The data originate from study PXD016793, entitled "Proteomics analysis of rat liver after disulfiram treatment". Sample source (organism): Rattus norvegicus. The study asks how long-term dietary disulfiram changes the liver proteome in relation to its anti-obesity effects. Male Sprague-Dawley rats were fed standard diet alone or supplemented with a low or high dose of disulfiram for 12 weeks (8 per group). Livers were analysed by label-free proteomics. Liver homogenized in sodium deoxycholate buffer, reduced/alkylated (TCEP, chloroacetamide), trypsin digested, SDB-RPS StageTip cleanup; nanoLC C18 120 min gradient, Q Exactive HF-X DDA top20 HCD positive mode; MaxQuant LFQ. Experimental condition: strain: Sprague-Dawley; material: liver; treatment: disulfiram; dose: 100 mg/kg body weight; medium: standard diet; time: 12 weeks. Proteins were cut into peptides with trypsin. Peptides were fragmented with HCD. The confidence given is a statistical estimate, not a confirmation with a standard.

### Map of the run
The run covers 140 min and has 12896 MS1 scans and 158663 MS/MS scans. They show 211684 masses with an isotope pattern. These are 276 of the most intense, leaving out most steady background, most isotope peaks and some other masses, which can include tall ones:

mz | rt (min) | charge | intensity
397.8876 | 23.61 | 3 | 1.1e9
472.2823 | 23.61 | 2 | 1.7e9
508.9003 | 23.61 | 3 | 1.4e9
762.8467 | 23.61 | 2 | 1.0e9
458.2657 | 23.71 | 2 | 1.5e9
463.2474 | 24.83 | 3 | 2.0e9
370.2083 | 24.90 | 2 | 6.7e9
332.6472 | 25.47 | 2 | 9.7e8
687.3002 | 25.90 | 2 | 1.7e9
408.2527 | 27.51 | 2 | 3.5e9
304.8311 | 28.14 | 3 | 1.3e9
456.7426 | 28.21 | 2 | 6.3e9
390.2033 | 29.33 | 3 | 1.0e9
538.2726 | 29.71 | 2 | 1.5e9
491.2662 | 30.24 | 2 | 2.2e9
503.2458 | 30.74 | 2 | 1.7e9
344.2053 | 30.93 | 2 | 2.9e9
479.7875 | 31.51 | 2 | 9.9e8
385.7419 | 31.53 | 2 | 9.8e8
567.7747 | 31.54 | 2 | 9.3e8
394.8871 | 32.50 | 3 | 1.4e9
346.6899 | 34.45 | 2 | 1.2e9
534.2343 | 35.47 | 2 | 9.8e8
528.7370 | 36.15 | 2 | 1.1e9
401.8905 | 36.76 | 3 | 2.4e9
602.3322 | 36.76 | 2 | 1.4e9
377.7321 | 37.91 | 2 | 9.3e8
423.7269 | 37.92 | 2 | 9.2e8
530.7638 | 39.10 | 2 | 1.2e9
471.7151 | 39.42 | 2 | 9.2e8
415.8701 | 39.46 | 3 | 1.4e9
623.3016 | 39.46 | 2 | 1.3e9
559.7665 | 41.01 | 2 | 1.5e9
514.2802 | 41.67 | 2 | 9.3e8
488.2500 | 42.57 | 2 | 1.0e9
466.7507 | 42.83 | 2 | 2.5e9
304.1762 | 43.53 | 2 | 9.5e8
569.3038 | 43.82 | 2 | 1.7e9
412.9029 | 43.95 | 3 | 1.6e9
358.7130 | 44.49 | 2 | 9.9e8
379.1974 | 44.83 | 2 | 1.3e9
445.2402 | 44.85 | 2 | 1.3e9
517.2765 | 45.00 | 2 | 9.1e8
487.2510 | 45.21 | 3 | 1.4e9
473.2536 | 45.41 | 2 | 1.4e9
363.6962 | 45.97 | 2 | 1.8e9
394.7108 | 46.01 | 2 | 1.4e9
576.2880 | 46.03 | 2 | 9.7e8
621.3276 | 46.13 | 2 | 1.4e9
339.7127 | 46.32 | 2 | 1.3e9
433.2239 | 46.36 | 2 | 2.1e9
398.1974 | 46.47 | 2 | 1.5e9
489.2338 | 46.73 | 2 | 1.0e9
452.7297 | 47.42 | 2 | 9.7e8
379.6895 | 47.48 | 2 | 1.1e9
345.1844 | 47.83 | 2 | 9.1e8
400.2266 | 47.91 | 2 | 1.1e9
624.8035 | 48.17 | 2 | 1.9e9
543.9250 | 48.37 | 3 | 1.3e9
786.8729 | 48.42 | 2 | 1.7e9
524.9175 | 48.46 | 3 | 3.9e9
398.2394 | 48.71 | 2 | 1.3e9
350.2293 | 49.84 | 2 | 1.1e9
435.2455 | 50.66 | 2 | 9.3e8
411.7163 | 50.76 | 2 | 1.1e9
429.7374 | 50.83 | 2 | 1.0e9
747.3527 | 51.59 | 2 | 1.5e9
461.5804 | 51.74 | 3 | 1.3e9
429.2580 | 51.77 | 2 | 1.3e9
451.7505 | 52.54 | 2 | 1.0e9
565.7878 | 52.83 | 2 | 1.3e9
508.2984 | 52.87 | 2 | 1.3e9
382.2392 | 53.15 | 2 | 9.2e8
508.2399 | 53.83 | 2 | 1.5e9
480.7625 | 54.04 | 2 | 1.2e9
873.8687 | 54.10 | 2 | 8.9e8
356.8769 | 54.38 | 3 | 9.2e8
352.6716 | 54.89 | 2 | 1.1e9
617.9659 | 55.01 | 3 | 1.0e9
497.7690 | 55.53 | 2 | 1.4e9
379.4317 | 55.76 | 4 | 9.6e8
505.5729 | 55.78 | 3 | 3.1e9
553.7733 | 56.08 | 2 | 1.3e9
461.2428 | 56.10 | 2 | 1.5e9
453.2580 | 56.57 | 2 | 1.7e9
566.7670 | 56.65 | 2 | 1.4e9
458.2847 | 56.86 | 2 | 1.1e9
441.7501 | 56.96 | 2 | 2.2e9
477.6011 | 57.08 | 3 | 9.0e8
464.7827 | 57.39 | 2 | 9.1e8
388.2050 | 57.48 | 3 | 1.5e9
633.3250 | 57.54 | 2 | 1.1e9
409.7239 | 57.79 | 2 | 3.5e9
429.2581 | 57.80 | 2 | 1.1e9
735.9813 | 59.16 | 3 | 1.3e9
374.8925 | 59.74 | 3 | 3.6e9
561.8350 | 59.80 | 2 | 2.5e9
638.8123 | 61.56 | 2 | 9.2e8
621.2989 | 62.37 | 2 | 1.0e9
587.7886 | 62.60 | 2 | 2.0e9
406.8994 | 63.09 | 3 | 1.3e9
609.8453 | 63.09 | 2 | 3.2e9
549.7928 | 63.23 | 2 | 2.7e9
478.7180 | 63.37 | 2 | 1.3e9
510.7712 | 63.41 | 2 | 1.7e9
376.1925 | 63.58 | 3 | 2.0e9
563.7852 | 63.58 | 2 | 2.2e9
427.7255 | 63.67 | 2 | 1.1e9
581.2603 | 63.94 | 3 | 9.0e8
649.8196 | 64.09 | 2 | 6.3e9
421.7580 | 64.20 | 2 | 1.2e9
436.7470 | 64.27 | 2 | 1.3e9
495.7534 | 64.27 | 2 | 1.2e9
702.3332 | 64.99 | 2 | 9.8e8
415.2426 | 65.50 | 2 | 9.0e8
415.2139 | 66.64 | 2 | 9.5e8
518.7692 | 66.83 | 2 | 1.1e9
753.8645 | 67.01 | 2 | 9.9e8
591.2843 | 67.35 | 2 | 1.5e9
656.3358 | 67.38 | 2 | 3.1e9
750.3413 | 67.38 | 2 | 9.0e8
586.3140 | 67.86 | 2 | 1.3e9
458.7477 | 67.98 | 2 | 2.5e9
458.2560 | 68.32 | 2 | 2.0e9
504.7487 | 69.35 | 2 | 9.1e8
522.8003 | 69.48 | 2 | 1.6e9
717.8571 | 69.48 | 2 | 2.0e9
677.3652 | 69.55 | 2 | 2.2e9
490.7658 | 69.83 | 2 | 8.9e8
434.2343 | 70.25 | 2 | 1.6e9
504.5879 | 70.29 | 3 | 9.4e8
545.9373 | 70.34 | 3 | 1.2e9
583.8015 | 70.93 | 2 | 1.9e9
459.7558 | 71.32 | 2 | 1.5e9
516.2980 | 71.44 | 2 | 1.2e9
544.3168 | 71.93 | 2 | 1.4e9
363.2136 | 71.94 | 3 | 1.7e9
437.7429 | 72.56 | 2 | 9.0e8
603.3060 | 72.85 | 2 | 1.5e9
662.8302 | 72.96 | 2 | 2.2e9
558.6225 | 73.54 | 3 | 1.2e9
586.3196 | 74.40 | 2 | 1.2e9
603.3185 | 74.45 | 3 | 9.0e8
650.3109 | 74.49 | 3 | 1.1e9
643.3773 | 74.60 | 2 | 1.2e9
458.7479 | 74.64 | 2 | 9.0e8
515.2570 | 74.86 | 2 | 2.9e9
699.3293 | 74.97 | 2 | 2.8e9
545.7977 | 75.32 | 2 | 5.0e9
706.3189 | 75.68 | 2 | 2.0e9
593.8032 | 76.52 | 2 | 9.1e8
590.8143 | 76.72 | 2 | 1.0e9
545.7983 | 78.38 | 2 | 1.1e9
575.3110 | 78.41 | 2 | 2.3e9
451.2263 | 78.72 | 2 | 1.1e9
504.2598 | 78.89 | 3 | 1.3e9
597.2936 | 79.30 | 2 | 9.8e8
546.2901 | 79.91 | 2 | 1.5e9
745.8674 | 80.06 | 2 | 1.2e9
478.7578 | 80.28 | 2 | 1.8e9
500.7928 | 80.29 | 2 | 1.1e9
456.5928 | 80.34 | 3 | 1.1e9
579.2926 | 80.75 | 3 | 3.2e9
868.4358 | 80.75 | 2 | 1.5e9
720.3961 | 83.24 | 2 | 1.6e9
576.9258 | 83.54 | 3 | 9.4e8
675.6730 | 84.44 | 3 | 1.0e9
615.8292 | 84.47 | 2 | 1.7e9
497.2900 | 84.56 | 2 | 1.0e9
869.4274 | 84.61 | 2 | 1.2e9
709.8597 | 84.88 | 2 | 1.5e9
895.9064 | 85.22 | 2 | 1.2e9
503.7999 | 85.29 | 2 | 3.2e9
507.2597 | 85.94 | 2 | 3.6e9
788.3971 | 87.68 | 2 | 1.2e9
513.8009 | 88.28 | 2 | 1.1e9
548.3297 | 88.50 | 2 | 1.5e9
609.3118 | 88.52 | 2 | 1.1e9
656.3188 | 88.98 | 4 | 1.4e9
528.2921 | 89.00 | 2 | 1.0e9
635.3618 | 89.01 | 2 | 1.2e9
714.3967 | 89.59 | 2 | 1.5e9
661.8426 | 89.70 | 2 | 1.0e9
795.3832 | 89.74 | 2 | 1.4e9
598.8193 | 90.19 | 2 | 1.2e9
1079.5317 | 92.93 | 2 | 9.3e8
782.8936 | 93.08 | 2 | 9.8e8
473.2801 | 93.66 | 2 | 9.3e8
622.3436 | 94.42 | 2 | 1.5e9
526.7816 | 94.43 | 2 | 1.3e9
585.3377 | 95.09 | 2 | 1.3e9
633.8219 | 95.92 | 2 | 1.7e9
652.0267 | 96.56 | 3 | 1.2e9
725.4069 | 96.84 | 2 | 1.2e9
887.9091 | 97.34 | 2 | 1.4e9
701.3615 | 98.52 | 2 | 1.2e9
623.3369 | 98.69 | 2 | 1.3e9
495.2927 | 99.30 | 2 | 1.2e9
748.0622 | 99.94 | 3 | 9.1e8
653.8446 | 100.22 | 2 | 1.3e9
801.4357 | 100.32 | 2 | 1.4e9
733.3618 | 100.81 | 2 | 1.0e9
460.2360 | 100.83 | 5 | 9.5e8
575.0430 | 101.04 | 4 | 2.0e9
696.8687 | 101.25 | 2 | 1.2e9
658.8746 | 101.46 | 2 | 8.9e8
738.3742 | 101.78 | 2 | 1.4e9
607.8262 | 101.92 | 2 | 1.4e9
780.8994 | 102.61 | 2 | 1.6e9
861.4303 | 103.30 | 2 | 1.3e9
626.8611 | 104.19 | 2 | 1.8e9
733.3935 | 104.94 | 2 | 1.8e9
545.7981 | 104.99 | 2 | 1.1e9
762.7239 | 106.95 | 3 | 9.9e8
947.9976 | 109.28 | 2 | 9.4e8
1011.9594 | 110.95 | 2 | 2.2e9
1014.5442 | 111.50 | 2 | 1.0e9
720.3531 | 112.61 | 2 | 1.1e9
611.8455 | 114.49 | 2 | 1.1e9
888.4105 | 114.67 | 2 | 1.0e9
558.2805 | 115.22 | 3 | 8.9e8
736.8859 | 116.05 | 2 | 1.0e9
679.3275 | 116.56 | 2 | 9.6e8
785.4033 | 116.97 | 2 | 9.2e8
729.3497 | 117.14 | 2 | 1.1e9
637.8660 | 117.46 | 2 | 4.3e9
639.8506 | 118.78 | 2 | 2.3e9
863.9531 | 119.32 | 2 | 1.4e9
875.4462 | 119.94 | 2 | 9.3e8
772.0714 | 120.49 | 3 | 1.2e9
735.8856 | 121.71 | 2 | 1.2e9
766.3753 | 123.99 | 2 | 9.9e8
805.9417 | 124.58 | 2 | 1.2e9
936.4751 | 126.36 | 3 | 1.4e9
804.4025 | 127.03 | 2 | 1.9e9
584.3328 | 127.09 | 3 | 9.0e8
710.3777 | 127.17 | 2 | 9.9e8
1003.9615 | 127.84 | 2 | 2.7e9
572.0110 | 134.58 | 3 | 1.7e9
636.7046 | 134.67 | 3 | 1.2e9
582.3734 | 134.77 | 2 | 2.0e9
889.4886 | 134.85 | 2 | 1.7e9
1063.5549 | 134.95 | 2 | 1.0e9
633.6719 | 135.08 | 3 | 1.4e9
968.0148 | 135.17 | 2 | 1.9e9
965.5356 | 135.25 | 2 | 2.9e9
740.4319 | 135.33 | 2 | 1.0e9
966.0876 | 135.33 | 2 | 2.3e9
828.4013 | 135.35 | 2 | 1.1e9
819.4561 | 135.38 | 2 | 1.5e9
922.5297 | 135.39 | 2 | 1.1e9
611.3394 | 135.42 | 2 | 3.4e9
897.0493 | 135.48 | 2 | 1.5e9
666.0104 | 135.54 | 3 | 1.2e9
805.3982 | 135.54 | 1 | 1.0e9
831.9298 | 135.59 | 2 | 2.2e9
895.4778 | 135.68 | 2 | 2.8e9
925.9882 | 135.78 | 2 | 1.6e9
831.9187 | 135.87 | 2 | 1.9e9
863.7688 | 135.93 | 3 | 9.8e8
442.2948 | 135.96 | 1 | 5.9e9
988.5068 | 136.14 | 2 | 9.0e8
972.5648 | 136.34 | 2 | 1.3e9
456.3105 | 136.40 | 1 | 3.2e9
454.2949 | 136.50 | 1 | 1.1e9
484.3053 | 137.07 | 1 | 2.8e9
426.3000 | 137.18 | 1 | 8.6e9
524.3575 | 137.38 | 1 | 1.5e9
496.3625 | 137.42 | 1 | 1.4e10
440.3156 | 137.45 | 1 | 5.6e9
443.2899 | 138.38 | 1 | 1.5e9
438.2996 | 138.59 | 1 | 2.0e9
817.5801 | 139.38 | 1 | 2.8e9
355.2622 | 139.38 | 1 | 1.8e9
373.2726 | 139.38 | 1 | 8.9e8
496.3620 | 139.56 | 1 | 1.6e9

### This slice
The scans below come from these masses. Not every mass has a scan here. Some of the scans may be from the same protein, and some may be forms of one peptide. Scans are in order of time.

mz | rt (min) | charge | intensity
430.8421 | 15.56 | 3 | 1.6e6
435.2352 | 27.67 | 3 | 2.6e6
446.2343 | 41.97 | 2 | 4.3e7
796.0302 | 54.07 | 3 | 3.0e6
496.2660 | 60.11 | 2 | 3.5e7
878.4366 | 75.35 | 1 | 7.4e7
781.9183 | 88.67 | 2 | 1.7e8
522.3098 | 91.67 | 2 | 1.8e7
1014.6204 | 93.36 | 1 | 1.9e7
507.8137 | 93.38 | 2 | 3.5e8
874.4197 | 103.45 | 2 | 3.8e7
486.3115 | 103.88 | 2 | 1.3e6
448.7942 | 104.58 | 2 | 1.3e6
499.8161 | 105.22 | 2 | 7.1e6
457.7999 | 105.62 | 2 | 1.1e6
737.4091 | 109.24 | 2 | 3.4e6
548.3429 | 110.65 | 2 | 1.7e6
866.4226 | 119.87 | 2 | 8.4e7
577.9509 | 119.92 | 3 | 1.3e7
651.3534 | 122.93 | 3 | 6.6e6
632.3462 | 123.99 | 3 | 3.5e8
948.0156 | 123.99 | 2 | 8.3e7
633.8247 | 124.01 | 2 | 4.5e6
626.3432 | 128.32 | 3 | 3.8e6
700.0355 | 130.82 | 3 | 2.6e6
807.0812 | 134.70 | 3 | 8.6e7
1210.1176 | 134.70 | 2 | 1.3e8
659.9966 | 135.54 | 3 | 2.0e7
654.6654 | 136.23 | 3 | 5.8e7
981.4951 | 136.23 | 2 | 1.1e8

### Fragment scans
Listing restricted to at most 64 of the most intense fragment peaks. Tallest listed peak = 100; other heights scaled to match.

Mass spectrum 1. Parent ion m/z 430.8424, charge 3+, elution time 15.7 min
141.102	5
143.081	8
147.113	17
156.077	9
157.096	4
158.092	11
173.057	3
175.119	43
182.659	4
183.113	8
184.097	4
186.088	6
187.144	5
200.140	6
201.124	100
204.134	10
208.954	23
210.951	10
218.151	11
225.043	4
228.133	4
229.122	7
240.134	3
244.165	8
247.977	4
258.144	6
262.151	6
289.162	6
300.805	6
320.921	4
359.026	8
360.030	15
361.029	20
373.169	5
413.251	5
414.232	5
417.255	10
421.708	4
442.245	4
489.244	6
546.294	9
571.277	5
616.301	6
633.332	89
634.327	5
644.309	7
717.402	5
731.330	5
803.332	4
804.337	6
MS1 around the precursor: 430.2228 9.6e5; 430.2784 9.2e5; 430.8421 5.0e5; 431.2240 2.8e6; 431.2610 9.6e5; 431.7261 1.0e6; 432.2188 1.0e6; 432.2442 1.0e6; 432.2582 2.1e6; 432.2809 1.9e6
Assignment: AAGDGDC[+57.0215]GSTHSR (highly likely)
Source protein: Triokinase/FMN cyclase (Tkfc, Q4KLZ6)
Fragment annotation:
m/z 175.119: y1
m/z 262.151: y2
m/z 644.309: y6
m/z 804.337: y7
m/z 143.081: b2
m/z 158.092: y1-NH3

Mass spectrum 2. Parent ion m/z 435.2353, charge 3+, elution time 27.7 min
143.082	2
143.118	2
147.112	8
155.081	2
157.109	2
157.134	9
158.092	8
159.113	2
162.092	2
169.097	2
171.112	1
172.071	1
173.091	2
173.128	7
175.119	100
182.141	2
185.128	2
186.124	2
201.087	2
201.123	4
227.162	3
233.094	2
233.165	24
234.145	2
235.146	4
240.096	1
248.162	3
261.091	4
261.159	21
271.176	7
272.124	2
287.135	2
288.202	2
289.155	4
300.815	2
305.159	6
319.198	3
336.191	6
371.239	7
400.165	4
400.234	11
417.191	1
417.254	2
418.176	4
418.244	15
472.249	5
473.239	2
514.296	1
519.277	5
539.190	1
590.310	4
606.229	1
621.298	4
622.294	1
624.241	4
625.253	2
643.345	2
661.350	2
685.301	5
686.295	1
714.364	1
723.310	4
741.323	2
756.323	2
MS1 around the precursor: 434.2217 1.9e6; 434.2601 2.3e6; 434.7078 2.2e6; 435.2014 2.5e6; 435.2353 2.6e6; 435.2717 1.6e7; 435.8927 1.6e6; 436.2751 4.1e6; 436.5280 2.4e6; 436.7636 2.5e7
Assignment: AVK[+57.0215]SAEAAAEATK (less likely); alternatively [+57.0215]-AVKSAEAAAEATK (less likely)
Source protein: Triokinase/FMN cyclase (Tkfc, Q4KLZ6), if the peptide is right
Fragment annotation (top candidate):
m/z 147.112: y1
m/z 248.162: y2
m/z 319.198: y3
m/z 519.277: y5
m/z 590.310: y6
m/z 661.350: y7
m/z 171.112: b2
m/z 514.296: b5
m/z 643.345: b6
m/z 714.364: b7
m/z 143.118: a2

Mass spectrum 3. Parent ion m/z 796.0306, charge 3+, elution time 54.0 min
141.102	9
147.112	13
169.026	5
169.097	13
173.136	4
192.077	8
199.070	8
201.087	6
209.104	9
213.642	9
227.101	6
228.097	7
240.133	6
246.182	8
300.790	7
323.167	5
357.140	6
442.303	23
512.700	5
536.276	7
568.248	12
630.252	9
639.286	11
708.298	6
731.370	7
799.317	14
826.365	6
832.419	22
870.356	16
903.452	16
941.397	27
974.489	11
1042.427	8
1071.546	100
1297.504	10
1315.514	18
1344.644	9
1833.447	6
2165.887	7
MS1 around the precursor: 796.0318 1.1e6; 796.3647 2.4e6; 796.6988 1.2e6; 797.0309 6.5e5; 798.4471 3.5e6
Assignment: AHSSGGAAC[+57.0215]AATGSEPAATC[+57.0215]EPVVK (almost certain)
Source protein: 2',5'-phosphodiesterase 12 (Pde12, Q6AXQ5)
Fragment annotation:
m/z 147.112: y1
m/z 246.182: y2
m/z 442.303: y4
m/z 731.370: y6
m/z 832.419: y7
m/z 903.452: y8
m/z 974.489: y9
m/z 1071.546: y10
m/z 536.276: y10^2+
m/z 1344.644: y13
m/z 209.104: b2
m/z 568.248: b7
m/z 639.286: b8
m/z 799.317: b9
m/z 870.356: b10
m/z 941.397: b11
m/z 1042.427: b12
m/z 1315.514: b15
m/z 1297.504: b15-H2O
m/z 141.102: internal PA-CO
m/z 169.097: internal PA
m/z 227.101: internal EP
m/z 240.133: internal PAA
m/z 630.252: internal PAATC[+57.0215]E

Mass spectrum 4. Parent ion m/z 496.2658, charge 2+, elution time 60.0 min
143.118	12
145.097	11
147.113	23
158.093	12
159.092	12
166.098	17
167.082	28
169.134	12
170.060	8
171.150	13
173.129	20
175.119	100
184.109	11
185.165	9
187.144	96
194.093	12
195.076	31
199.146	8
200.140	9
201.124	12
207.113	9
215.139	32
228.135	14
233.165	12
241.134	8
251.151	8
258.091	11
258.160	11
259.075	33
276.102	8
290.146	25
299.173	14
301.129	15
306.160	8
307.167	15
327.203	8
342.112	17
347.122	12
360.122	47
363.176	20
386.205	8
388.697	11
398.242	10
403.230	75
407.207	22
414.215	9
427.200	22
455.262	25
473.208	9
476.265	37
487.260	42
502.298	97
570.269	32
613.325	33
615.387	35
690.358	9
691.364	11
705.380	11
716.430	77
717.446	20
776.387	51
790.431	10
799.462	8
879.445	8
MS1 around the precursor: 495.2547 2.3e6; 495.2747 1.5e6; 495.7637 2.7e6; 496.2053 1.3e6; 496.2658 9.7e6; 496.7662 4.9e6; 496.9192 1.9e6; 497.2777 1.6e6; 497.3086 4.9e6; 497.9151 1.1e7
Assignment: QM[+15.9949]TLVLDR (almost certain)
Source protein: Triokinase/FMN cyclase (Tkfc, Q4KLZ6)
Fragment annotation:
m/z 175.119: y1
m/z 290.146: y2
m/z 403.230: y3
m/z 502.298: y4
m/z 615.387: y5
m/z 716.430: y6
m/z 276.102: b2
m/z 158.093: y1-NH3
m/z 386.205: y3-NH3
m/z 258.091: b2-H2O
m/z 259.075: b2-NH3
m/z 360.122: b3-NH3
m/z 473.208: b4-NH3
m/z 487.260: p-H2O^2+

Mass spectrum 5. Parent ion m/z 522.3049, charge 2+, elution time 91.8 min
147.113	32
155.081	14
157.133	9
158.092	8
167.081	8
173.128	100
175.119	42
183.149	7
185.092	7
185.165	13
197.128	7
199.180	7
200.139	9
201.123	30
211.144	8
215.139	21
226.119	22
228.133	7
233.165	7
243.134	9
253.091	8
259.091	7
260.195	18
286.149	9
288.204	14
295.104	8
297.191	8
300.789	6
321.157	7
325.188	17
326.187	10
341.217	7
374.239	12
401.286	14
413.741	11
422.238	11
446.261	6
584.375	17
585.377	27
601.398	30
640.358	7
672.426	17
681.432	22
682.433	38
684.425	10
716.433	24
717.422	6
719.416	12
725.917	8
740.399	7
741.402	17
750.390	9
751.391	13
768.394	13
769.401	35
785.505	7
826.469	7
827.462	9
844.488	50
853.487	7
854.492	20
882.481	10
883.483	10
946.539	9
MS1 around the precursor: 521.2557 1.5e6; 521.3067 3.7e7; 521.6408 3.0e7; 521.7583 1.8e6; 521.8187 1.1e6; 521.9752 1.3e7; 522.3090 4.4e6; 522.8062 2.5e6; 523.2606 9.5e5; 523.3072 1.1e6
Assignment: PGAVAAAAIFR (about even); alternatively PIM[+15.9949]ERILR (less likely)
Source protein: Triokinase/FMN cyclase (Tkfc, Q4KLZ6), if the peptide is right
Fragment annotation (top candidate):
m/z 175.119: y1
m/z 719.416: y7
m/z 946.539: y10
m/z 155.081: b2
m/z 226.119: b3
m/z 325.188: b4
m/z 158.092: y1-NH3
m/z 297.191: a4

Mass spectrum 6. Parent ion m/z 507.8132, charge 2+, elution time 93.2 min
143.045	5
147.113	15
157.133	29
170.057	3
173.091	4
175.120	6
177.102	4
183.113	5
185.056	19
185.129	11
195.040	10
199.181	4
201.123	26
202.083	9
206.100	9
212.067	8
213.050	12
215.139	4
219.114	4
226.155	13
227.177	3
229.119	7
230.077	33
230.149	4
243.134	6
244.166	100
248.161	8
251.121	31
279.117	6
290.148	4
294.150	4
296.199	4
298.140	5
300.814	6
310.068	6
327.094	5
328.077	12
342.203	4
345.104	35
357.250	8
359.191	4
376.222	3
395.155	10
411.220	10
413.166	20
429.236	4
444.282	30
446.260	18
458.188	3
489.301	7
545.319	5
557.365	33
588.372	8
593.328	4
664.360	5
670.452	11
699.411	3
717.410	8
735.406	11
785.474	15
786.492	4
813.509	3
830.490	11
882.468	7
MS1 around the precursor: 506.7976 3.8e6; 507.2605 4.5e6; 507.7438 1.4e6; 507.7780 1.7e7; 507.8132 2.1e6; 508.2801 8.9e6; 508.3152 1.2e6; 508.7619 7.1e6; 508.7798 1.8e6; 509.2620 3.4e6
Assignment: AILEVLQTK (almost certain)
Source protein: Triokinase/FMN cyclase (Tkfc, Q4KLZ6)
Fragment annotation:
m/z 147.113: y1
m/z 248.161: y2
m/z 376.222: y3
m/z 489.301: y4
m/z 588.372: y5
m/z 717.410: y6
m/z 830.490: y7
m/z 185.129: b2
m/z 230.149: y2-H2O
m/z 359.191: y3-NH3
m/z 699.411: y6-H2O
m/z 157.133: a2
Probably mixed in: DNDLISLPK (2+), giving b2 230.077, y2 244.166, b3 345.104, y3 357.250, y4 444.282, b4 458.188, y5 557.365, y6 670.452, y7 785.474

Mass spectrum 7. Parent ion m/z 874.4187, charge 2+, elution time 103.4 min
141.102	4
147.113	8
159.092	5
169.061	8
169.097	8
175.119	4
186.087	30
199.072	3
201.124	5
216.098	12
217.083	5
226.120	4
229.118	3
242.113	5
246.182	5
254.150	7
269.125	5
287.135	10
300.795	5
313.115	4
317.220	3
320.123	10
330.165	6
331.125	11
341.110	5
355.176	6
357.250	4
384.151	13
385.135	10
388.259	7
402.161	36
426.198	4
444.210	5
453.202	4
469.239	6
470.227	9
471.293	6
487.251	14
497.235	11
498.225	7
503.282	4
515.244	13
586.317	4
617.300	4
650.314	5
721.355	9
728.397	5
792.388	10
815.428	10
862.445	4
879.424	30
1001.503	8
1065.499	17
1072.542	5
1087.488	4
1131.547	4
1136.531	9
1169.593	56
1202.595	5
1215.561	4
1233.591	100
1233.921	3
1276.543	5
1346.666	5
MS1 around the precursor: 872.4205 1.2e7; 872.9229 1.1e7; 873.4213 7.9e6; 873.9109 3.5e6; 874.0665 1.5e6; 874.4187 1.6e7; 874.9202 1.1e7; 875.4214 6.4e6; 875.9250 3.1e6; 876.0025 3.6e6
Assignment: ANTDLPAWSAAM[+15.9949]DAGLK (almost certain)
Source protein: Triokinase/FMN cyclase (Tkfc, Q4KLZ6)
Fragment annotation:
m/z 147.113: y1
m/z 317.220: y3
m/z 388.259: y4
m/z 503.282: y5
m/z 650.314: y6
m/z 721.355: y7
m/z 792.388: y8
m/z 879.424: y9
m/z 1065.499: y10
m/z 1136.531: y11
m/z 1233.591: y12
m/z 617.300: y12^2+
m/z 1346.666: y13
m/z 186.087: b2
m/z 287.135: b3
m/z 402.161: b4
m/z 515.244: b5
m/z 586.317: y6-CH4SO
m/z 728.397: y8-CH4SO
m/z 815.428: y9-CH4SO
m/z 1001.503: y10-CH4SO
m/z 1072.542: y11-CH4SO
m/z 1169.593: y12-CH4SO
m/z 169.061: b2-NH3
m/z 269.125: b3-H2O
m/z 384.151: b4-H2O
m/z 385.135: b4-NH3
m/z 497.235: b5-H2O
m/z 498.225: b5-NH3
m/z 487.251: a5
m/z 141.102: internal PA-CO
m/z 169.097: internal PA
m/z 199.072: internal TD-H2O
m/z 201.124: internal DL-CO
m/z 216.098: internal NT
m/z 217.083: internal TD
m/z 229.118: internal DL
m/z 313.115: internal NTD-H2O
m/z 330.165: internal TDL
m/z 331.125: internal NTD
m/z 355.176: internal PAW
m/z 444.210: internal NTDL
m/z 159.092: imm. W

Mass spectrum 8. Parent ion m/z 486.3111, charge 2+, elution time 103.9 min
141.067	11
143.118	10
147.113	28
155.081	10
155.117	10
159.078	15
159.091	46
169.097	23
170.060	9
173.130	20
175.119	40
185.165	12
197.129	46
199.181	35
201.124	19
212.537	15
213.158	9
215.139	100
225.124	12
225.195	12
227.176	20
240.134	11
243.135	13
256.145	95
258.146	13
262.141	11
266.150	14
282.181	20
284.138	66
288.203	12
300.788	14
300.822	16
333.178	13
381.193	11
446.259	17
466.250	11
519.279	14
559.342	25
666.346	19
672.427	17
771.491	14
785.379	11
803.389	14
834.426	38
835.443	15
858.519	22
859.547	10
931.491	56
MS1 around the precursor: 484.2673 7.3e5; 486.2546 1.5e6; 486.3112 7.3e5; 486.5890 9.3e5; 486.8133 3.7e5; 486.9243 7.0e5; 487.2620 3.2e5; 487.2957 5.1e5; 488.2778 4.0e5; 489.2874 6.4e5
Assignment: LSVLLLE[+57.0215]K (more likely than not); alternatively LSVLLLEK[+57.0215] (less likely)
Source protein: Triokinase/FMN cyclase (Tkfc, Q4KLZ6)
Fragment annotation (top candidate):
m/z 147.113: y1
m/z 333.178: y2
m/z 446.259: y3
m/z 559.342: y4
m/z 672.427: y5
m/z 771.491: y6
m/z 858.519: y7
m/z 201.124: b2
m/z 282.181: b3-H2O
m/z 173.130: a2

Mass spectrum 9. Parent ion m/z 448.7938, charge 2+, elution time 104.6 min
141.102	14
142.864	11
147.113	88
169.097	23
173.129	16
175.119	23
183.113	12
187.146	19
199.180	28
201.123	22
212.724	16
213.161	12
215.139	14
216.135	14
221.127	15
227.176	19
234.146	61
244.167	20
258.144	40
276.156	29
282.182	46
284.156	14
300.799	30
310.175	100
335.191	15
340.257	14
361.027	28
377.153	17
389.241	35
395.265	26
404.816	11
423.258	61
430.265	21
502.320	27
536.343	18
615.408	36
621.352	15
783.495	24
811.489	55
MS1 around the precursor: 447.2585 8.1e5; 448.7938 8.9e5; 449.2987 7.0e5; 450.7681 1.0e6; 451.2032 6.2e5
Assignment: LS[-18.0106]VLLLEK (more likely than not)
Source protein: Triokinase/FMN cyclase (Tkfc, Q4KLZ6), if the peptide is right
Fragment annotation:
m/z 147.113: y1
m/z 276.156: y2
m/z 389.241: y3
m/z 502.320: y4
m/z 615.408: y5
m/z 783.495: y7
m/z 183.113: b2
m/z 282.182: b3
m/z 395.265: b4
m/z 258.144: y2-H2O
m/z 340.257: internal LLL

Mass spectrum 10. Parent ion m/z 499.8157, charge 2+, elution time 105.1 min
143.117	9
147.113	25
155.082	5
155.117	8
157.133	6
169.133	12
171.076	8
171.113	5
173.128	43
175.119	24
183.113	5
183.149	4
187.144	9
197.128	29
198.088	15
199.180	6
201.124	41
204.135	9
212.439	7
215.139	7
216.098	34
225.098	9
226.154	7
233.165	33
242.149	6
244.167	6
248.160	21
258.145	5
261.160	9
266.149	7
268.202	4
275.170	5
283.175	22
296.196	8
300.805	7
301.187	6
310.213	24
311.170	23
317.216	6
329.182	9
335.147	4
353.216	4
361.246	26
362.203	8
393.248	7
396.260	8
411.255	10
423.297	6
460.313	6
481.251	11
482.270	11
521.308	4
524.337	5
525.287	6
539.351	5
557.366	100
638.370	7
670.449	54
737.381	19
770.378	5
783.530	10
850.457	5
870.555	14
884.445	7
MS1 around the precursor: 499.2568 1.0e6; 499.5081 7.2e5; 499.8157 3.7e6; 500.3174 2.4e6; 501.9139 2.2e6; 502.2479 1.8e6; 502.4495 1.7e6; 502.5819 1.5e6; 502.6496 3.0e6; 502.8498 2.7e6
Assignment: GASLLPVLTK (almost certain)
Source protein: Triokinase/FMN cyclase (Tkfc, Q4KLZ6)
Fragment annotation:
m/z 147.113: y1
m/z 248.160: y2
m/z 361.246: y3
m/z 460.313: y4
m/z 557.366: y5
m/z 670.449: y6
m/z 783.530: y7
m/z 216.098: b3
m/z 329.182: b4
m/z 539.351: y5-H2O
m/z 198.088: b3-H2O
m/z 311.170: b4-H2O
m/z 521.308: b6-H2O
m/z 301.187: a4
m/z 310.213: internal LPV
m/z 423.297: internal LLPV

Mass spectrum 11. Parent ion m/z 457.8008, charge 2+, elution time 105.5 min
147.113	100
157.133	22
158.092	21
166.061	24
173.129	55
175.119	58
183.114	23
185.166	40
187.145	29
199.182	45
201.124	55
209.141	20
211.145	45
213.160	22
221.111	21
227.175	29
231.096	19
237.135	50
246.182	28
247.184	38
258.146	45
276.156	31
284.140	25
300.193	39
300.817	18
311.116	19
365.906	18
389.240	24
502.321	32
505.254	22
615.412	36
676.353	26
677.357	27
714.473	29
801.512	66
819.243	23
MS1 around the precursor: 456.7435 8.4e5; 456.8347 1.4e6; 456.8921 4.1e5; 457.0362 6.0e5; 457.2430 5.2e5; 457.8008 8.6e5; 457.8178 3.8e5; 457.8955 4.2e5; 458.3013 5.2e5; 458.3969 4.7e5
Assignment: LSVLLLEK (almost certain)
Source protein: Triokinase/FMN cyclase (Tkfc, Q4KLZ6)
Fragment annotation:
m/z 147.113: y1
m/z 276.156: y2
m/z 389.240: y3
m/z 502.321: y4
m/z 615.412: y5
m/z 714.473: y6
m/z 801.512: y7
m/z 201.124: b2
m/z 300.193: b3
m/z 258.146: y2-H2O
m/z 183.114: b2-H2O
m/z 173.129: a2
m/z 185.166: internal VL-CO
m/z 199.182: internal LL-CO
m/z 213.160: internal VL
m/z 227.175: internal LL

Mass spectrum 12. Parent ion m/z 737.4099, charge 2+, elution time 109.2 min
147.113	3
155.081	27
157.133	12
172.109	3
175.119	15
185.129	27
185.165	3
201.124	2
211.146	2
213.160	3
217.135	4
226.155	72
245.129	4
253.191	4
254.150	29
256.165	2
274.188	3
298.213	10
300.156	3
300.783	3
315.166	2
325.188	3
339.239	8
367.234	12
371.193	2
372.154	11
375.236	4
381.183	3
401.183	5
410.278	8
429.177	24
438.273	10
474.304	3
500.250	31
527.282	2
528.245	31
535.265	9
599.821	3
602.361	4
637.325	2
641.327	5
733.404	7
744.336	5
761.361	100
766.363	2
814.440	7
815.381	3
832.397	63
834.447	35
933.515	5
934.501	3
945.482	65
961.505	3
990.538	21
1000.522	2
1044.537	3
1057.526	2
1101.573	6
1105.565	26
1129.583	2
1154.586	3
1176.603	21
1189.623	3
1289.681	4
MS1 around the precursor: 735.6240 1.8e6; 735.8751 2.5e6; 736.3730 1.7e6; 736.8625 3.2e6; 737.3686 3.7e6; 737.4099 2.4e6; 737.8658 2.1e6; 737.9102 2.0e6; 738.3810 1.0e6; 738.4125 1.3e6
Assignment: LALADGVTMQVTVR (almost certain)
Source protein: Coatomer subunit gamma (Copg2, A0ABK0L4I3)
Fragment annotation:
m/z 175.119: y1
m/z 274.188: y2
m/z 375.236: y3
m/z 474.304: y4
m/z 602.361: y5
m/z 733.404: y6
m/z 834.447: y7
m/z 933.515: y8
m/z 990.538: y9
m/z 1105.565: y10
m/z 1176.603: y11
m/z 1289.681: y12
m/z 185.129: b2
m/z 298.213: b3
m/z 1000.522: b10
m/z 157.133: a2
m/z 256.165: internal ALA
m/z 300.156: internal LAD
m/z 371.193: internal ALAD

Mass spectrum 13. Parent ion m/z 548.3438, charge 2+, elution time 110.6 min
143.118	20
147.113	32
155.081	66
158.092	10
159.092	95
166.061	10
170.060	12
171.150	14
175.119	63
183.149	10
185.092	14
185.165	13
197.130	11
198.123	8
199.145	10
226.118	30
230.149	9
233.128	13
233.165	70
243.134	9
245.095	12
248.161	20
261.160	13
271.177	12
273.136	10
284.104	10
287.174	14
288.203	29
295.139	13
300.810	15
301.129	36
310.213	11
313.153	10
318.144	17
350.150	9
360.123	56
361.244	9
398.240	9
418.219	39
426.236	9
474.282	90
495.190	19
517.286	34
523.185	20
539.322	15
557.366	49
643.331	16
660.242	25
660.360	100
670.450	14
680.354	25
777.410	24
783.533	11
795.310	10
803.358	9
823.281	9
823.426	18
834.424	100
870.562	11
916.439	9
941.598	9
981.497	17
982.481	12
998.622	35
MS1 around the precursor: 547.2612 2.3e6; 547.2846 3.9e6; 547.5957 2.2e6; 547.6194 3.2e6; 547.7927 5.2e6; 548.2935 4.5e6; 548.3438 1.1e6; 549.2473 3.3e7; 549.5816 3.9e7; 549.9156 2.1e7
Relative to scan 10, this peptide measures about 97.06 Da heavier. Shared peaks include that scan's y1, y2, y3, y5, y6 and y7. Moved by the same mass: scan 10's b3 to 313.153 (b4 here), b4 to 426.236 (b5 here).
Assignment: PGASLLPVLTK (almost certain)
Source protein: Triokinase/FMN cyclase (Tkfc, Q4KLZ6)
Fragment annotation:
m/z 147.113: y1
m/z 248.161: y2
m/z 361.244: y3
m/z 557.366: y5
m/z 670.450: y6
m/z 783.533: y7
m/z 870.562: y8
m/z 941.598: y9
m/z 998.622: y10
m/z 155.081: b2
m/z 226.118: b3
m/z 313.153: b4
m/z 426.236: b5
m/z 539.322: b6
m/z 230.149: y2-H2O
m/z 295.139: b4-H2O
m/z 198.123: a3
m/z 398.240: a5
m/z 310.213: internal LPV

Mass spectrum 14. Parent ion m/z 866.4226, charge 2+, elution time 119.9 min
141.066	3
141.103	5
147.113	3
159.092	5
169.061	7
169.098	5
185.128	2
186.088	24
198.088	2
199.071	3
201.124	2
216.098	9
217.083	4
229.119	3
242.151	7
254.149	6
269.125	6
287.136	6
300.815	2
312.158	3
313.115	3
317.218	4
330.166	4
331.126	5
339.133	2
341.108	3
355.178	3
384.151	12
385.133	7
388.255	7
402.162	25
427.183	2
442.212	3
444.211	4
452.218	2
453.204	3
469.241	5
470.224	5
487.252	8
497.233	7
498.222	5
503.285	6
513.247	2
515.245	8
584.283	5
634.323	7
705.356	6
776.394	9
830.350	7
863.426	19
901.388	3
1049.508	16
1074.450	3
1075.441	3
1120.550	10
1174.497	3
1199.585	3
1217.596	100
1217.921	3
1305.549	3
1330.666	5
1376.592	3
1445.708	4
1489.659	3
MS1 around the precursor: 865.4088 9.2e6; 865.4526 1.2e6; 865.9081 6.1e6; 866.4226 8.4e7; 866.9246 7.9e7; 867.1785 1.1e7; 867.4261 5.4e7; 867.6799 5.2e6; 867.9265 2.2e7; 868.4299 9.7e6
Against scan 7, the neutral mass is about 15.99 Da lighter. Shared peaks include scan 7's b2, b3, b4, b5, y1, y3, y4 and y5. Shifted by that mass: that scan's y6 to 634.323, y7 to 705.356, y8 to 776.394, y9 to 863.426, y10 to 1049.508.
Assignment: ANTDLPAWSAAMDAGLK (almost certain)
Source protein: Triokinase/FMN cyclase (Tkfc, Q4KLZ6)
Fragment annotation:
m/z 147.113: y1
m/z 317.218: y3
m/z 388.255: y4
m/z 503.285: y5
m/z 634.323: y6
m/z 705.356: y7
m/z 776.394: y8
m/z 863.426: y9
m/z 1049.508: y10
m/z 1120.550: y11
m/z 1217.596: y12
m/z 1330.666: y13
m/z 1445.708: y14
m/z 186.088: b2
m/z 287.136: b3
m/z 402.162: b4
m/z 515.245: b5
m/z 1199.585: y12-H2O
m/z 169.061: b2-NH3
m/z 269.125: b3-H2O
m/z 384.151: b4-H2O
m/z 385.133: b4-NH3
m/z 497.233: b5-H2O
m/z 498.222: b5-NH3
m/z 487.252: a5
m/z 141.103: internal PA-CO
m/z 169.098: internal PA
m/z 198.088: internal NT-H2O
m/z 199.071: internal TD-H2O
m/z 201.124: internal DL-CO
m/z 216.098: internal NT
m/z 217.083: internal TD
m/z 229.119: internal DL
m/z 242.151: internal AGL
m/z 313.115: internal NTD-H2O
m/z 330.166: internal TDL
m/z 331.126: internal NTD
m/z 355.178: internal PAW
m/z 444.211: internal NTDL
m/z 513.247: internal PAWSA
m/z 584.283: internal PAWSAA
m/z 159.092: imm. W

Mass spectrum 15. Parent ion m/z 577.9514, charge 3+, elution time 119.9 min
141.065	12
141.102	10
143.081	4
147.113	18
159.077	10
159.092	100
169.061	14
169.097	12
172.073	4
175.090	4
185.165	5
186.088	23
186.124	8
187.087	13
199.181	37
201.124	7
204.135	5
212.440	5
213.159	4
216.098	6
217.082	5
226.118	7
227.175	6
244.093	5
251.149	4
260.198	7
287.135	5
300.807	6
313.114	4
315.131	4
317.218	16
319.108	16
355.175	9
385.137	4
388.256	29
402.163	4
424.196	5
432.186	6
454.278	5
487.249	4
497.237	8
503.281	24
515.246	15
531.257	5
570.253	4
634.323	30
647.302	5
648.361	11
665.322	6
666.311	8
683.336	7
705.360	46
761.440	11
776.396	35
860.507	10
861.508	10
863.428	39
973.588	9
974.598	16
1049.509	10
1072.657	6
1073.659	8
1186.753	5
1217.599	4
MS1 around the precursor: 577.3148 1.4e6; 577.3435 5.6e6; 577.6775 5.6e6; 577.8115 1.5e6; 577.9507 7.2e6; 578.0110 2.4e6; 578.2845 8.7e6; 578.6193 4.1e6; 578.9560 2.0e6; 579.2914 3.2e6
Same neutral mass as scan 14, in a different charge state and at about the same time. The peaks in common include scan 14's y4, y5, y6, y7, y8, y9, y10 and y12.
Assignment: ANTDLPAWSAAMDAGLK (almost certain)
Source protein: Triokinase/FMN cyclase (Tkfc, Q4KLZ6)
Fragment annotation:
m/z 147.113: y1
m/z 260.198: y2
m/z 317.218: y3
m/z 388.256: y4
m/z 503.281: y5
m/z 634.323: y6
m/z 705.360: y7
m/z 776.396: y8
m/z 863.428: y9
m/z 1049.509: y10
m/z 1217.599: y12
m/z 186.088: b2
m/z 287.135: b3
m/z 402.163: b4
m/z 515.246: b5
m/z 683.336: b7
m/z 169.061: b2-NH3
m/z 385.137: b4-NH3
m/z 497.237: b5-H2O
m/z 665.322: b7-H2O
m/z 666.311: b7-NH3
m/z 487.249: a5
m/z 141.065: internal SA-H2O
m/z 141.102: internal PA-CO
m/z 143.081: internal AA
m/z 159.077: internal SA
m/z 169.097: internal PA
m/z 216.098: internal NT
m/z 217.082: internal TD
m/z 244.093: internal DAG
m/z 355.175: internal PAW
m/z 159.092: imm. W
Probably mixed in: LLGNM[+15.9949]IVIVLGHHLGK (3+), giving y2 204.135, b2 227.175, y4 454.278, y6 648.361, y7 761.440, y8 860.507, y9 973.588, y10 1072.657

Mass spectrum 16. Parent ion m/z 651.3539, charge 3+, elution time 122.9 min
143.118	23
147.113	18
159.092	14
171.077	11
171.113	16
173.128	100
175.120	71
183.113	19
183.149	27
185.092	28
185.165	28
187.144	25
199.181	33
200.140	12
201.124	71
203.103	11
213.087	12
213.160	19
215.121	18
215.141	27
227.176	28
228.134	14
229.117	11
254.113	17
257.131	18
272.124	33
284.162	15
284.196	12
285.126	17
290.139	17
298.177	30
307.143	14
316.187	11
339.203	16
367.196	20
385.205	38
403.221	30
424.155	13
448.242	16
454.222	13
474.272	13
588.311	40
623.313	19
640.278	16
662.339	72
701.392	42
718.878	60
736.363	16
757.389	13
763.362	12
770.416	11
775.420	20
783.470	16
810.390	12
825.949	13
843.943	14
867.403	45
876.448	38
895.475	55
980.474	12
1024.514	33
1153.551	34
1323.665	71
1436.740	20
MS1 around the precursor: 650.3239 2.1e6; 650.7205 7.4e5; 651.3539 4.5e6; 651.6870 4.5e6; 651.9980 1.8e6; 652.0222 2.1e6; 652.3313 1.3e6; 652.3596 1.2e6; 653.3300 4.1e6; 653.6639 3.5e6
Assignment: ISTTLIGLEEH[+57.0215]LNALDR (highly likely)
Source protein: Triokinase/FMN cyclase (Tkfc, Q4KLZ6)
Fragment annotation:
m/z 175.120: y1
m/z 474.272: y4
m/z 588.311: y5
m/z 701.392: y6
m/z 895.475: y7
m/z 448.242: y7^2+
m/z 1024.514: y8
m/z 1153.551: y9
m/z 1323.665: y11
m/z 662.339: y11^2+
m/z 1436.740: y12
m/z 718.878: y12^2+
m/z 825.949: y14^2+
m/z 201.124: b2
m/z 403.221: b4
m/z 775.420: b14^2+
m/z 183.113: b2-H2O
m/z 284.162: b3-H2O
m/z 385.205: b4-H2O
m/z 173.128: a2
m/z 143.118: internal IG-CO
m/z 171.113: internal IG
m/z 185.092: internal TT-H2O
m/z 187.144: internal TL-CO
m/z 199.181: internal LI-CO
m/z 200.140: internal LN-CO
m/z 203.103: internal TT
m/z 215.141: internal TL
m/z 227.176: internal LI
m/z 228.134: internal LN
m/z 229.117: internal LD
m/z 284.196: internal LIG
m/z 298.177: internal TTL-H2O
m/z 316.187: internal TTL

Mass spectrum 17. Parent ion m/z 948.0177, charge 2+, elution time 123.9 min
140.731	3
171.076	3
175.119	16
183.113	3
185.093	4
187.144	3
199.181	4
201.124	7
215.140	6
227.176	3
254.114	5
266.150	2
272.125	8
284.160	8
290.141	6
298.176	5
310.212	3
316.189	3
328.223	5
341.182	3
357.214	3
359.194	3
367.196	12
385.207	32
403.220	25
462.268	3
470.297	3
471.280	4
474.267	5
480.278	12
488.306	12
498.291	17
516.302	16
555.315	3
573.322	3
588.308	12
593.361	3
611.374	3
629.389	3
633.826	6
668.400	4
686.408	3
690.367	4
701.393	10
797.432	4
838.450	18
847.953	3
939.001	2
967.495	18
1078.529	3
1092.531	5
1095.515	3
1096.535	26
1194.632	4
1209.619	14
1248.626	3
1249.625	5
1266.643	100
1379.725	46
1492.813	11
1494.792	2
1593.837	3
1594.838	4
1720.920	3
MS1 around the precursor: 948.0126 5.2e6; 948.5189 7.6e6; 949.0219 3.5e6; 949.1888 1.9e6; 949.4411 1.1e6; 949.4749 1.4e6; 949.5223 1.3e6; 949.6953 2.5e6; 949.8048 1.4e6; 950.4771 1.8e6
Relative to scan 16, this peptide measures about 57.02 Da lighter. Shared peaks include that scan's b2, b4, y1, y4, y5 and y6. Moved by the same mass, divided by the ion's charge: that scan's y7 to 838.450, y8 to 967.495, y9 to 1096.535, y11 to 1266.643, y11^2+ to 633.826.
Assignment: ISTTLIGLEEHLNALDR (almost certain)
Source protein: Triokinase/FMN cyclase (Tkfc, Q4KLZ6)
Fragment annotation:
m/z 175.119: y1
m/z 290.141: y2
m/z 474.267: y4
m/z 588.308: y5
m/z 701.393: y6
m/z 838.450: y7
m/z 967.495: y8
m/z 1096.535: y9
m/z 1209.619: y10
m/z 1266.643: y11
m/z 633.826: y11^2+
m/z 1379.725: y12
m/z 690.367: y12^2+
m/z 797.432: y14^2+
m/z 847.953: y15^2+
m/z 201.124: b2
m/z 403.220: b4
m/z 516.302: b5
m/z 629.389: b6
m/z 686.408: b7
m/z 1194.632: b11
m/z 1492.813: b14
m/z 1720.920: b16
m/z 1078.529: y9-H2O
m/z 1248.626: y11-H2O
m/z 1249.625: y11-NH3
m/z 183.113: b2-H2O
m/z 284.160: b3-H2O
m/z 385.207: b4-H2O
m/z 498.291: b5-H2O
m/z 611.374: b6-H2O
m/z 668.400: b7-H2O
m/z 488.306: a5
m/z 939.001: p-H2O^2+
m/z 187.144: internal TL-CO
m/z 199.181: internal LI-CO
m/z 215.140: internal TL
m/z 227.176: internal LI
m/z 298.176: internal TTL-H2O
m/z 310.212: internal TLI-H2O
m/z 316.189: internal TTL
m/z 328.223: internal TLI

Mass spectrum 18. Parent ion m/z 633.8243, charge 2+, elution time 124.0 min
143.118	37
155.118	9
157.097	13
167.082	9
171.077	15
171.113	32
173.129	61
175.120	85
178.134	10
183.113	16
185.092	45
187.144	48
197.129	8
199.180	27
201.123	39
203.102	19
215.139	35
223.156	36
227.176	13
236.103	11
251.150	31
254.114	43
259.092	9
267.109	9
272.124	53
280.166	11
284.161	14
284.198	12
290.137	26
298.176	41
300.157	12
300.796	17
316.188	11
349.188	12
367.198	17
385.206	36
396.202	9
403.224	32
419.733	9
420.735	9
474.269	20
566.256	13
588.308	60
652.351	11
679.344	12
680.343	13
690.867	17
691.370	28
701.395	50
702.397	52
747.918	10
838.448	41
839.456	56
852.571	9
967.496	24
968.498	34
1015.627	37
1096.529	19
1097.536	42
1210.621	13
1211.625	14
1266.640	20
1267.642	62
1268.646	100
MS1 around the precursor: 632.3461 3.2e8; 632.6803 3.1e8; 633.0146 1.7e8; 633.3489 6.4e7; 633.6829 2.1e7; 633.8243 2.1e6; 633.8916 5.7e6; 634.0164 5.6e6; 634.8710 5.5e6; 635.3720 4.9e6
Against scan 17, the neutral mass is about 628.39 Da lighter. The two peak together, so the shorter may have broken off the longer in the ion source. Shared peaks include that scan's y1, y4, y5, y6, y7, y8 and y9. Moved by the same mass: scan 17's b11 to 566.256 (b5 here).
Assignment: GLEEHLNALDR (almost certain)
Source protein: Triokinase/FMN cyclase (Tkfc, Q4KLZ6)
Fragment annotation:
m/z 175.120: y1
m/z 403.224: y3
m/z 474.269: y4
m/z 588.308: y5
m/z 701.395: y6
m/z 838.448: y7
m/z 419.733: y7^2+
m/z 967.496: y8
m/z 1096.529: y9
m/z 171.113: b2
m/z 300.157: b3
m/z 566.256: b5
m/z 679.344: b6
m/z 143.118: a2
m/z 1266.640: p

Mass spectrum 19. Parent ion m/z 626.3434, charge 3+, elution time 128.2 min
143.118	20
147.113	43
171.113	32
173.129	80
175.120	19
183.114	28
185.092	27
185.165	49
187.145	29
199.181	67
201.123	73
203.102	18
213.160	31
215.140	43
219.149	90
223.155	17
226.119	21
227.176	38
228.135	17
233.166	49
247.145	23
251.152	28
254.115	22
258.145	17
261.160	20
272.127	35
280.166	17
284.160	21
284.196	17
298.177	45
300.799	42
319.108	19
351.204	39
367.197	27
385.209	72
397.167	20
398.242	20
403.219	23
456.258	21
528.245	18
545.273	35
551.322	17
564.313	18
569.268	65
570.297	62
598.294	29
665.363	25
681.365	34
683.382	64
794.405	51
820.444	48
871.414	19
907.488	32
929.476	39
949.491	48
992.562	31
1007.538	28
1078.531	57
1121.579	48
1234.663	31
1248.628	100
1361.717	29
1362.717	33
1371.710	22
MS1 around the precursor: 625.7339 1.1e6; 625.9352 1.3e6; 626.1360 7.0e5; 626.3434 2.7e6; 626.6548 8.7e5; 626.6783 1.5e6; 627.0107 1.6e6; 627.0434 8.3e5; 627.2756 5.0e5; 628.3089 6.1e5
Compared with scan 17, the neutral mass is about 18.01 Da lighter. The peaks in common include scan 17's b2, b4 and y1. Moved by the same mass: that scan's y4 to 456.258, y5 to 570.297, y6 to 683.382, y7 to 820.444, y8 to 949.491.
Assignment: ISTTLIGLEEHLNALD[-18.0106]R (highly likely)
Source protein: Triokinase/FMN cyclase (Tkfc, Q4KLZ6)
Fragment annotation:
m/z 175.120: y1
m/z 456.258: y4
m/z 570.297: y5
m/z 683.382: y6
m/z 820.444: y7
m/z 949.491: y8
m/z 1078.531: y9
m/z 1248.628: y11
m/z 1361.717: y12
m/z 681.365: y12^2+
m/z 201.123: b2
m/z 403.219: b4
m/z 665.363: y6-H2O
m/z 183.114: b2-H2O
m/z 284.160: b3-H2O
m/z 385.209: b4-H2O
m/z 173.129: a2
m/z 284.196: internal LIG
m/z 1362.717: y12 M+1

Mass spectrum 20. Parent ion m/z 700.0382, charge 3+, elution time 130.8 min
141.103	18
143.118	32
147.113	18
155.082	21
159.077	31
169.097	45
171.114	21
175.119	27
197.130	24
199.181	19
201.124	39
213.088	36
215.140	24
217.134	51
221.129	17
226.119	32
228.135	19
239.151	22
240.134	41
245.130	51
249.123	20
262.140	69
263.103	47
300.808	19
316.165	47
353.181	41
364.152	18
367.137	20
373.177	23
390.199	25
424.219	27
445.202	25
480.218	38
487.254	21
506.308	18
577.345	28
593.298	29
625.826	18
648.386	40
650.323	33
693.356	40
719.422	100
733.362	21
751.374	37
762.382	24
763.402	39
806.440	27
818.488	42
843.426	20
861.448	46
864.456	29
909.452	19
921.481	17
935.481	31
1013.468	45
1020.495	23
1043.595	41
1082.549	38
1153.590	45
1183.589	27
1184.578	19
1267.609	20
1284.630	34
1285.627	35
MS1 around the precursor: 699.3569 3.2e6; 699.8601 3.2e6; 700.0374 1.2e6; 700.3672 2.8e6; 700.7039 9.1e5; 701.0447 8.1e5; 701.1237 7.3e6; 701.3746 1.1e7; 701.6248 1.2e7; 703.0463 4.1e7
Assignment: ISSAQLDQPDPGAVAAAAIFR (almost certain)
Source protein: Triokinase/FMN cyclase (Tkfc, Q4KLZ6)
Fragment annotation:
m/z 175.119: y1
m/z 506.308: y4
m/z 577.345: y5
m/z 648.386: y6
m/z 719.422: y7
m/z 818.488: y8
m/z 1043.595: y11
m/z 806.440: y16^2+
m/z 201.124: b2
m/z 487.254: b5
m/z 843.426: b8
m/z 861.448: y17-H2O^2+
m/z 226.119: internal PGA
m/z 228.135: internal GAV

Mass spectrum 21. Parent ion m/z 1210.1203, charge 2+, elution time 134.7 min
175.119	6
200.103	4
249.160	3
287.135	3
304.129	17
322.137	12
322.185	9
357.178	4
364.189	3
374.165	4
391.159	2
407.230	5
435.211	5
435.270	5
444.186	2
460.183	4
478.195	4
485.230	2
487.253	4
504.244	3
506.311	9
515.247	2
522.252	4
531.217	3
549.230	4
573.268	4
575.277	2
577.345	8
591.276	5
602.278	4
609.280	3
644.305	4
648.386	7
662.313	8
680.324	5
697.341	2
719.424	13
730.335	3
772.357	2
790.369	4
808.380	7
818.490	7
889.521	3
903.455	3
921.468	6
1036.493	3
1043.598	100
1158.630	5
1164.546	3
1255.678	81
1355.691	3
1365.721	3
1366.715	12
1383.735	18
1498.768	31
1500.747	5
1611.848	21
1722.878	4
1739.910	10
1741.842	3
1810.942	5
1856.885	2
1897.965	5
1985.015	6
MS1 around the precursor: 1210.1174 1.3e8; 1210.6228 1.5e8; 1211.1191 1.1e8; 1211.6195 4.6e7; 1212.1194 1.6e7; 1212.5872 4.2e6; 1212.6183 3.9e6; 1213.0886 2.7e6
Against scan 20, the neutral mass is about 321.13 Da heavier. Shared peaks include that scan's y1, y4, y5, y6, y7, y8 and y11. Moved by the same mass: scan 20's b2 to 522.252 (b5 here), b5 to 808.380 (b8 here), b8 to 1164.546 (b11 here).
Assignment: ASYISSAQLDQPDPGAVAAAAIFR (almost certain)
Source protein: Triokinase/FMN cyclase (Tkfc, Q4KLZ6)
Fragment annotation:
m/z 175.119: y1
m/z 322.185: y2
m/z 435.270: y3
m/z 506.311: y4
m/z 577.345: y5
m/z 648.386: y6
m/z 719.424: y7
m/z 818.490: y8
m/z 889.521: y9
m/z 1043.598: y11
m/z 1158.630: y12
m/z 1255.678: y13
m/z 1383.735: y14
m/z 1498.768: y15
m/z 1611.848: y16
m/z 1739.910: y17
m/z 1810.942: y18
m/z 1897.965: y19
m/z 1985.015: y20
m/z 322.137: b3
m/z 522.252: b5
m/z 609.280: b6
m/z 680.324: b7
m/z 808.380: b8
m/z 921.468: b9
m/z 1036.493: b10
m/z 1164.546: b11
m/z 1365.721: y14-H2O
m/z 1366.715: y14-NH3
m/z 1722.878: y17-NH3
m/z 304.129: b3-H2O
m/z 504.244: b5-H2O
m/z 591.276: b6-H2O
m/z 662.313: b7-H2O
m/z 790.369: b8-H2O
m/z 903.455: b9-H2O
m/z 200.103: internal AQ
m/z 287.135: internal SAQ
m/z 357.178: internal QLD
m/z 374.165: internal SSAQ

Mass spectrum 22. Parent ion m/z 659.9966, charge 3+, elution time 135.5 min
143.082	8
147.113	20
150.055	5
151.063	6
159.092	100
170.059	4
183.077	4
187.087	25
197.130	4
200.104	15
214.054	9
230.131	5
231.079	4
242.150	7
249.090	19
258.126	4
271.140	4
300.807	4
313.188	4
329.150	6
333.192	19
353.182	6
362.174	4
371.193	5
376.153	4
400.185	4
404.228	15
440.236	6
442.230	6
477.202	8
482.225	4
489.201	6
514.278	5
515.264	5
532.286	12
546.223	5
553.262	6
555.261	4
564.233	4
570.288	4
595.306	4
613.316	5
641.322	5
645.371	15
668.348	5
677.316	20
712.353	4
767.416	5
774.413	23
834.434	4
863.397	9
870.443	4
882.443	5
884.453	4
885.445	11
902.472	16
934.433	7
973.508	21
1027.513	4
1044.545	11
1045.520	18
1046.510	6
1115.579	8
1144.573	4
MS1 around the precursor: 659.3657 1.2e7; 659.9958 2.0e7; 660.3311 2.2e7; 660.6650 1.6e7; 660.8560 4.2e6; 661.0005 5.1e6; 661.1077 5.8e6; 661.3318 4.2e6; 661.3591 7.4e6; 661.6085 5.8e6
Assignment: TM[+15.9949]LDSLWAAAQELQAWK (almost certain)
Source protein: Triokinase/FMN cyclase (Tkfc, Q4KLZ6)
Fragment annotation:
m/z 147.113: y1
m/z 333.192: y2
m/z 404.228: y3
m/z 532.286: y4
m/z 645.371: y5
m/z 774.413: y6
m/z 902.472: y7
m/z 973.508: y8
m/z 1044.545: y9
m/z 1115.579: y10
m/z 249.090: b2
m/z 362.174: b3
m/z 477.202: b4
m/z 564.233: b5
m/z 677.316: b6
m/z 863.397: b7
m/z 934.433: b8
m/z 514.278: y4-H2O
m/z 515.264: y4-NH3
m/z 884.453: y7-H2O
m/z 885.445: y7-NH3
m/z 1027.513: y9-NH3
m/z 231.079: b2-H2O
m/z 546.223: b5-H2O
m/z 613.316: b6-CH4SO
m/z 143.082: internal AA
m/z 200.104: internal AQ
m/z 242.150: internal LQ
m/z 271.140: internal AAQ
m/z 313.188: internal LQA
m/z 353.182: internal QEL-H2O
m/z 371.193: internal QEL
m/z 376.153: internal M[+15.9949]LD
m/z 400.185: internal AAQE
m/z 442.230: internal AQEL
m/z 159.092: imm. W

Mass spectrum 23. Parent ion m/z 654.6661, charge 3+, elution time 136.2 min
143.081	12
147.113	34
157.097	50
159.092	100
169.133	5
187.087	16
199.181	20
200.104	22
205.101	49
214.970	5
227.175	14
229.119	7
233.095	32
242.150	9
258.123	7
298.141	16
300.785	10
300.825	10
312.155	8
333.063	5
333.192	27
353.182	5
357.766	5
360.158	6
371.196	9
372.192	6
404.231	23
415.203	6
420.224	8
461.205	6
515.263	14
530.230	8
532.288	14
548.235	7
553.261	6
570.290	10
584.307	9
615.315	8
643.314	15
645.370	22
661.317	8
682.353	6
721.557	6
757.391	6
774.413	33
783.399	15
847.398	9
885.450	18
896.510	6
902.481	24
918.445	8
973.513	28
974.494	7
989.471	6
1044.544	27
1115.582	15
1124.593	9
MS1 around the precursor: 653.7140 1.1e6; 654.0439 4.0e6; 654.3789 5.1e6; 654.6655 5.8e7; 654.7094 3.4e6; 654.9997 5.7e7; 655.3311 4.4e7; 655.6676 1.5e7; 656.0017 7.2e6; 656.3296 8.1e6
Relative to scan 22, this peptide measures about 15.99 Da lighter. Shared peaks include scan 22's y3, y4, y5, y6, y7, y8, y9 and y10. Shifted by that mass: that scan's b2 to 233.095, b4 to 461.205, b5 to 548.235, b6 to 661.317, b7 to 847.398.
Assignment: TMLDSLWAAAQELQAWK (almost certain)
Source protein: Triokinase/FMN cyclase (Tkfc, Q4KLZ6)
Fragment annotation:
m/z 147.113: y1
m/z 333.192: y2
m/z 404.231: y3
m/z 532.288: y4
m/z 645.370: y5
m/z 774.413: y6
m/z 902.481: y7
m/z 973.513: y8
m/z 1044.544: y9
m/z 1115.582: y10
m/z 233.095: b2
m/z 461.205: b4
m/z 548.235: b5
m/z 661.317: b6
m/z 847.398: b7
m/z 918.445: b8
m/z 989.471: b9
m/z 515.263: y4-NH3
m/z 757.391: y6-NH3
m/z 885.450: y7-NH3
m/z 530.230: b5-H2O
m/z 643.314: b6-H2O
m/z 205.101: a2
m/z 143.081: internal AA
m/z 200.104: internal AQ
m/z 229.119: internal LD
m/z 242.150: internal LQ
m/z 258.123: internal WA
m/z 360.158: internal MLD
m/z 159.092: imm. W

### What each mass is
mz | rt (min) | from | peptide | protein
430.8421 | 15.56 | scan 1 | AAGDGDC[+57.0215]GSTHSR | Tkfc
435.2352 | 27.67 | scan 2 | AVK[+57.0215]SAEAAAEATK (only a guess) | Tkfc, if the peptide is right
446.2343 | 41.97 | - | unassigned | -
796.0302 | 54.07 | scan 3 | AHSSGGAAC[+57.0215]AATGSEPAATC[+57.0215]EPVVK | Pde12
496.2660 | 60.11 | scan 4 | QM[+15.9949]TLVLDR | Tkfc
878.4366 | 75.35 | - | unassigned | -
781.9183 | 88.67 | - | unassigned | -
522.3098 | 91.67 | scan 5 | PGAVAAAAIFR (only a guess) | Tkfc, if the peptide is right
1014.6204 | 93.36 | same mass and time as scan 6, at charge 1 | AILEVLQTK | Tkfc
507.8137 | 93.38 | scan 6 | AILEVLQTK | Tkfc
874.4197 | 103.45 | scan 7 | ANTDLPAWSAAM[+15.9949]DAGLK | Tkfc
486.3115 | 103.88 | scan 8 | LSVLLLE[+57.0215]K (site uncertain) | Tkfc
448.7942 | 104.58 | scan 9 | LS[-18.0106]VLLLEK (uncertain) | Tkfc, if the peptide is right
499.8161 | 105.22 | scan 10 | GASLLPVLTK | Tkfc
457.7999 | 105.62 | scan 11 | LSVLLLEK | Tkfc
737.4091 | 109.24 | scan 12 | LALADGVTMQVTVR | Copg2
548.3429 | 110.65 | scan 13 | PGASLLPVLTK | Tkfc
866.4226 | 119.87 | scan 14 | ANTDLPAWSAAMDAGLK | Tkfc
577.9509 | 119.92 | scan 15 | ANTDLPAWSAAMDAGLK | Tkfc
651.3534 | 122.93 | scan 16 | ISTTLIGLEEH[+57.0215]LNALDR | Tkfc
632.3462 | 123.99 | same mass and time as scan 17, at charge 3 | ISTTLIGLEEHLNALDR | Tkfc
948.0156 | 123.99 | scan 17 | ISTTLIGLEEHLNALDR | Tkfc
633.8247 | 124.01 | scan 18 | GLEEHLNALDR | Tkfc
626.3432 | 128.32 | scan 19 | ISTTLIGLEEHLNALD[-18.0106]R | Tkfc
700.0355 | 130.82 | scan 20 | ISSAQLDQPDPGAVAAAAIFR | Tkfc
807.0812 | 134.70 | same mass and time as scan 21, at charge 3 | ASYISSAQLDQPDPGAVAAAAIFR | Tkfc
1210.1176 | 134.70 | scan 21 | ASYISSAQLDQPDPGAVAAAAIFR | Tkfc
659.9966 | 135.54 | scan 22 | TM[+15.9949]LDSLWAAAQELQAWK | Tkfc
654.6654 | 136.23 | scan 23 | TMLDSLWAAAQELQAWK | Tkfc
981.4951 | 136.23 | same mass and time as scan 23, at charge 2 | TMLDSLWAAAQELQAWK | Tkfc

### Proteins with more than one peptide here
- Scans 1, 4, 6, 7, 8, 10, 11, 13, 14, 15, 16, 17, 18, 19, 20, 21, 22 and 23: 12 peptides of Triokinase/FMN cyclase (Tkfc, Q4KLZ6). These scans cover residues 373-410, 435-442, 464-480, 494-510, 512-522 and 544-576 of its 578 residues. Scans 2, 5 and 9 may belong here too.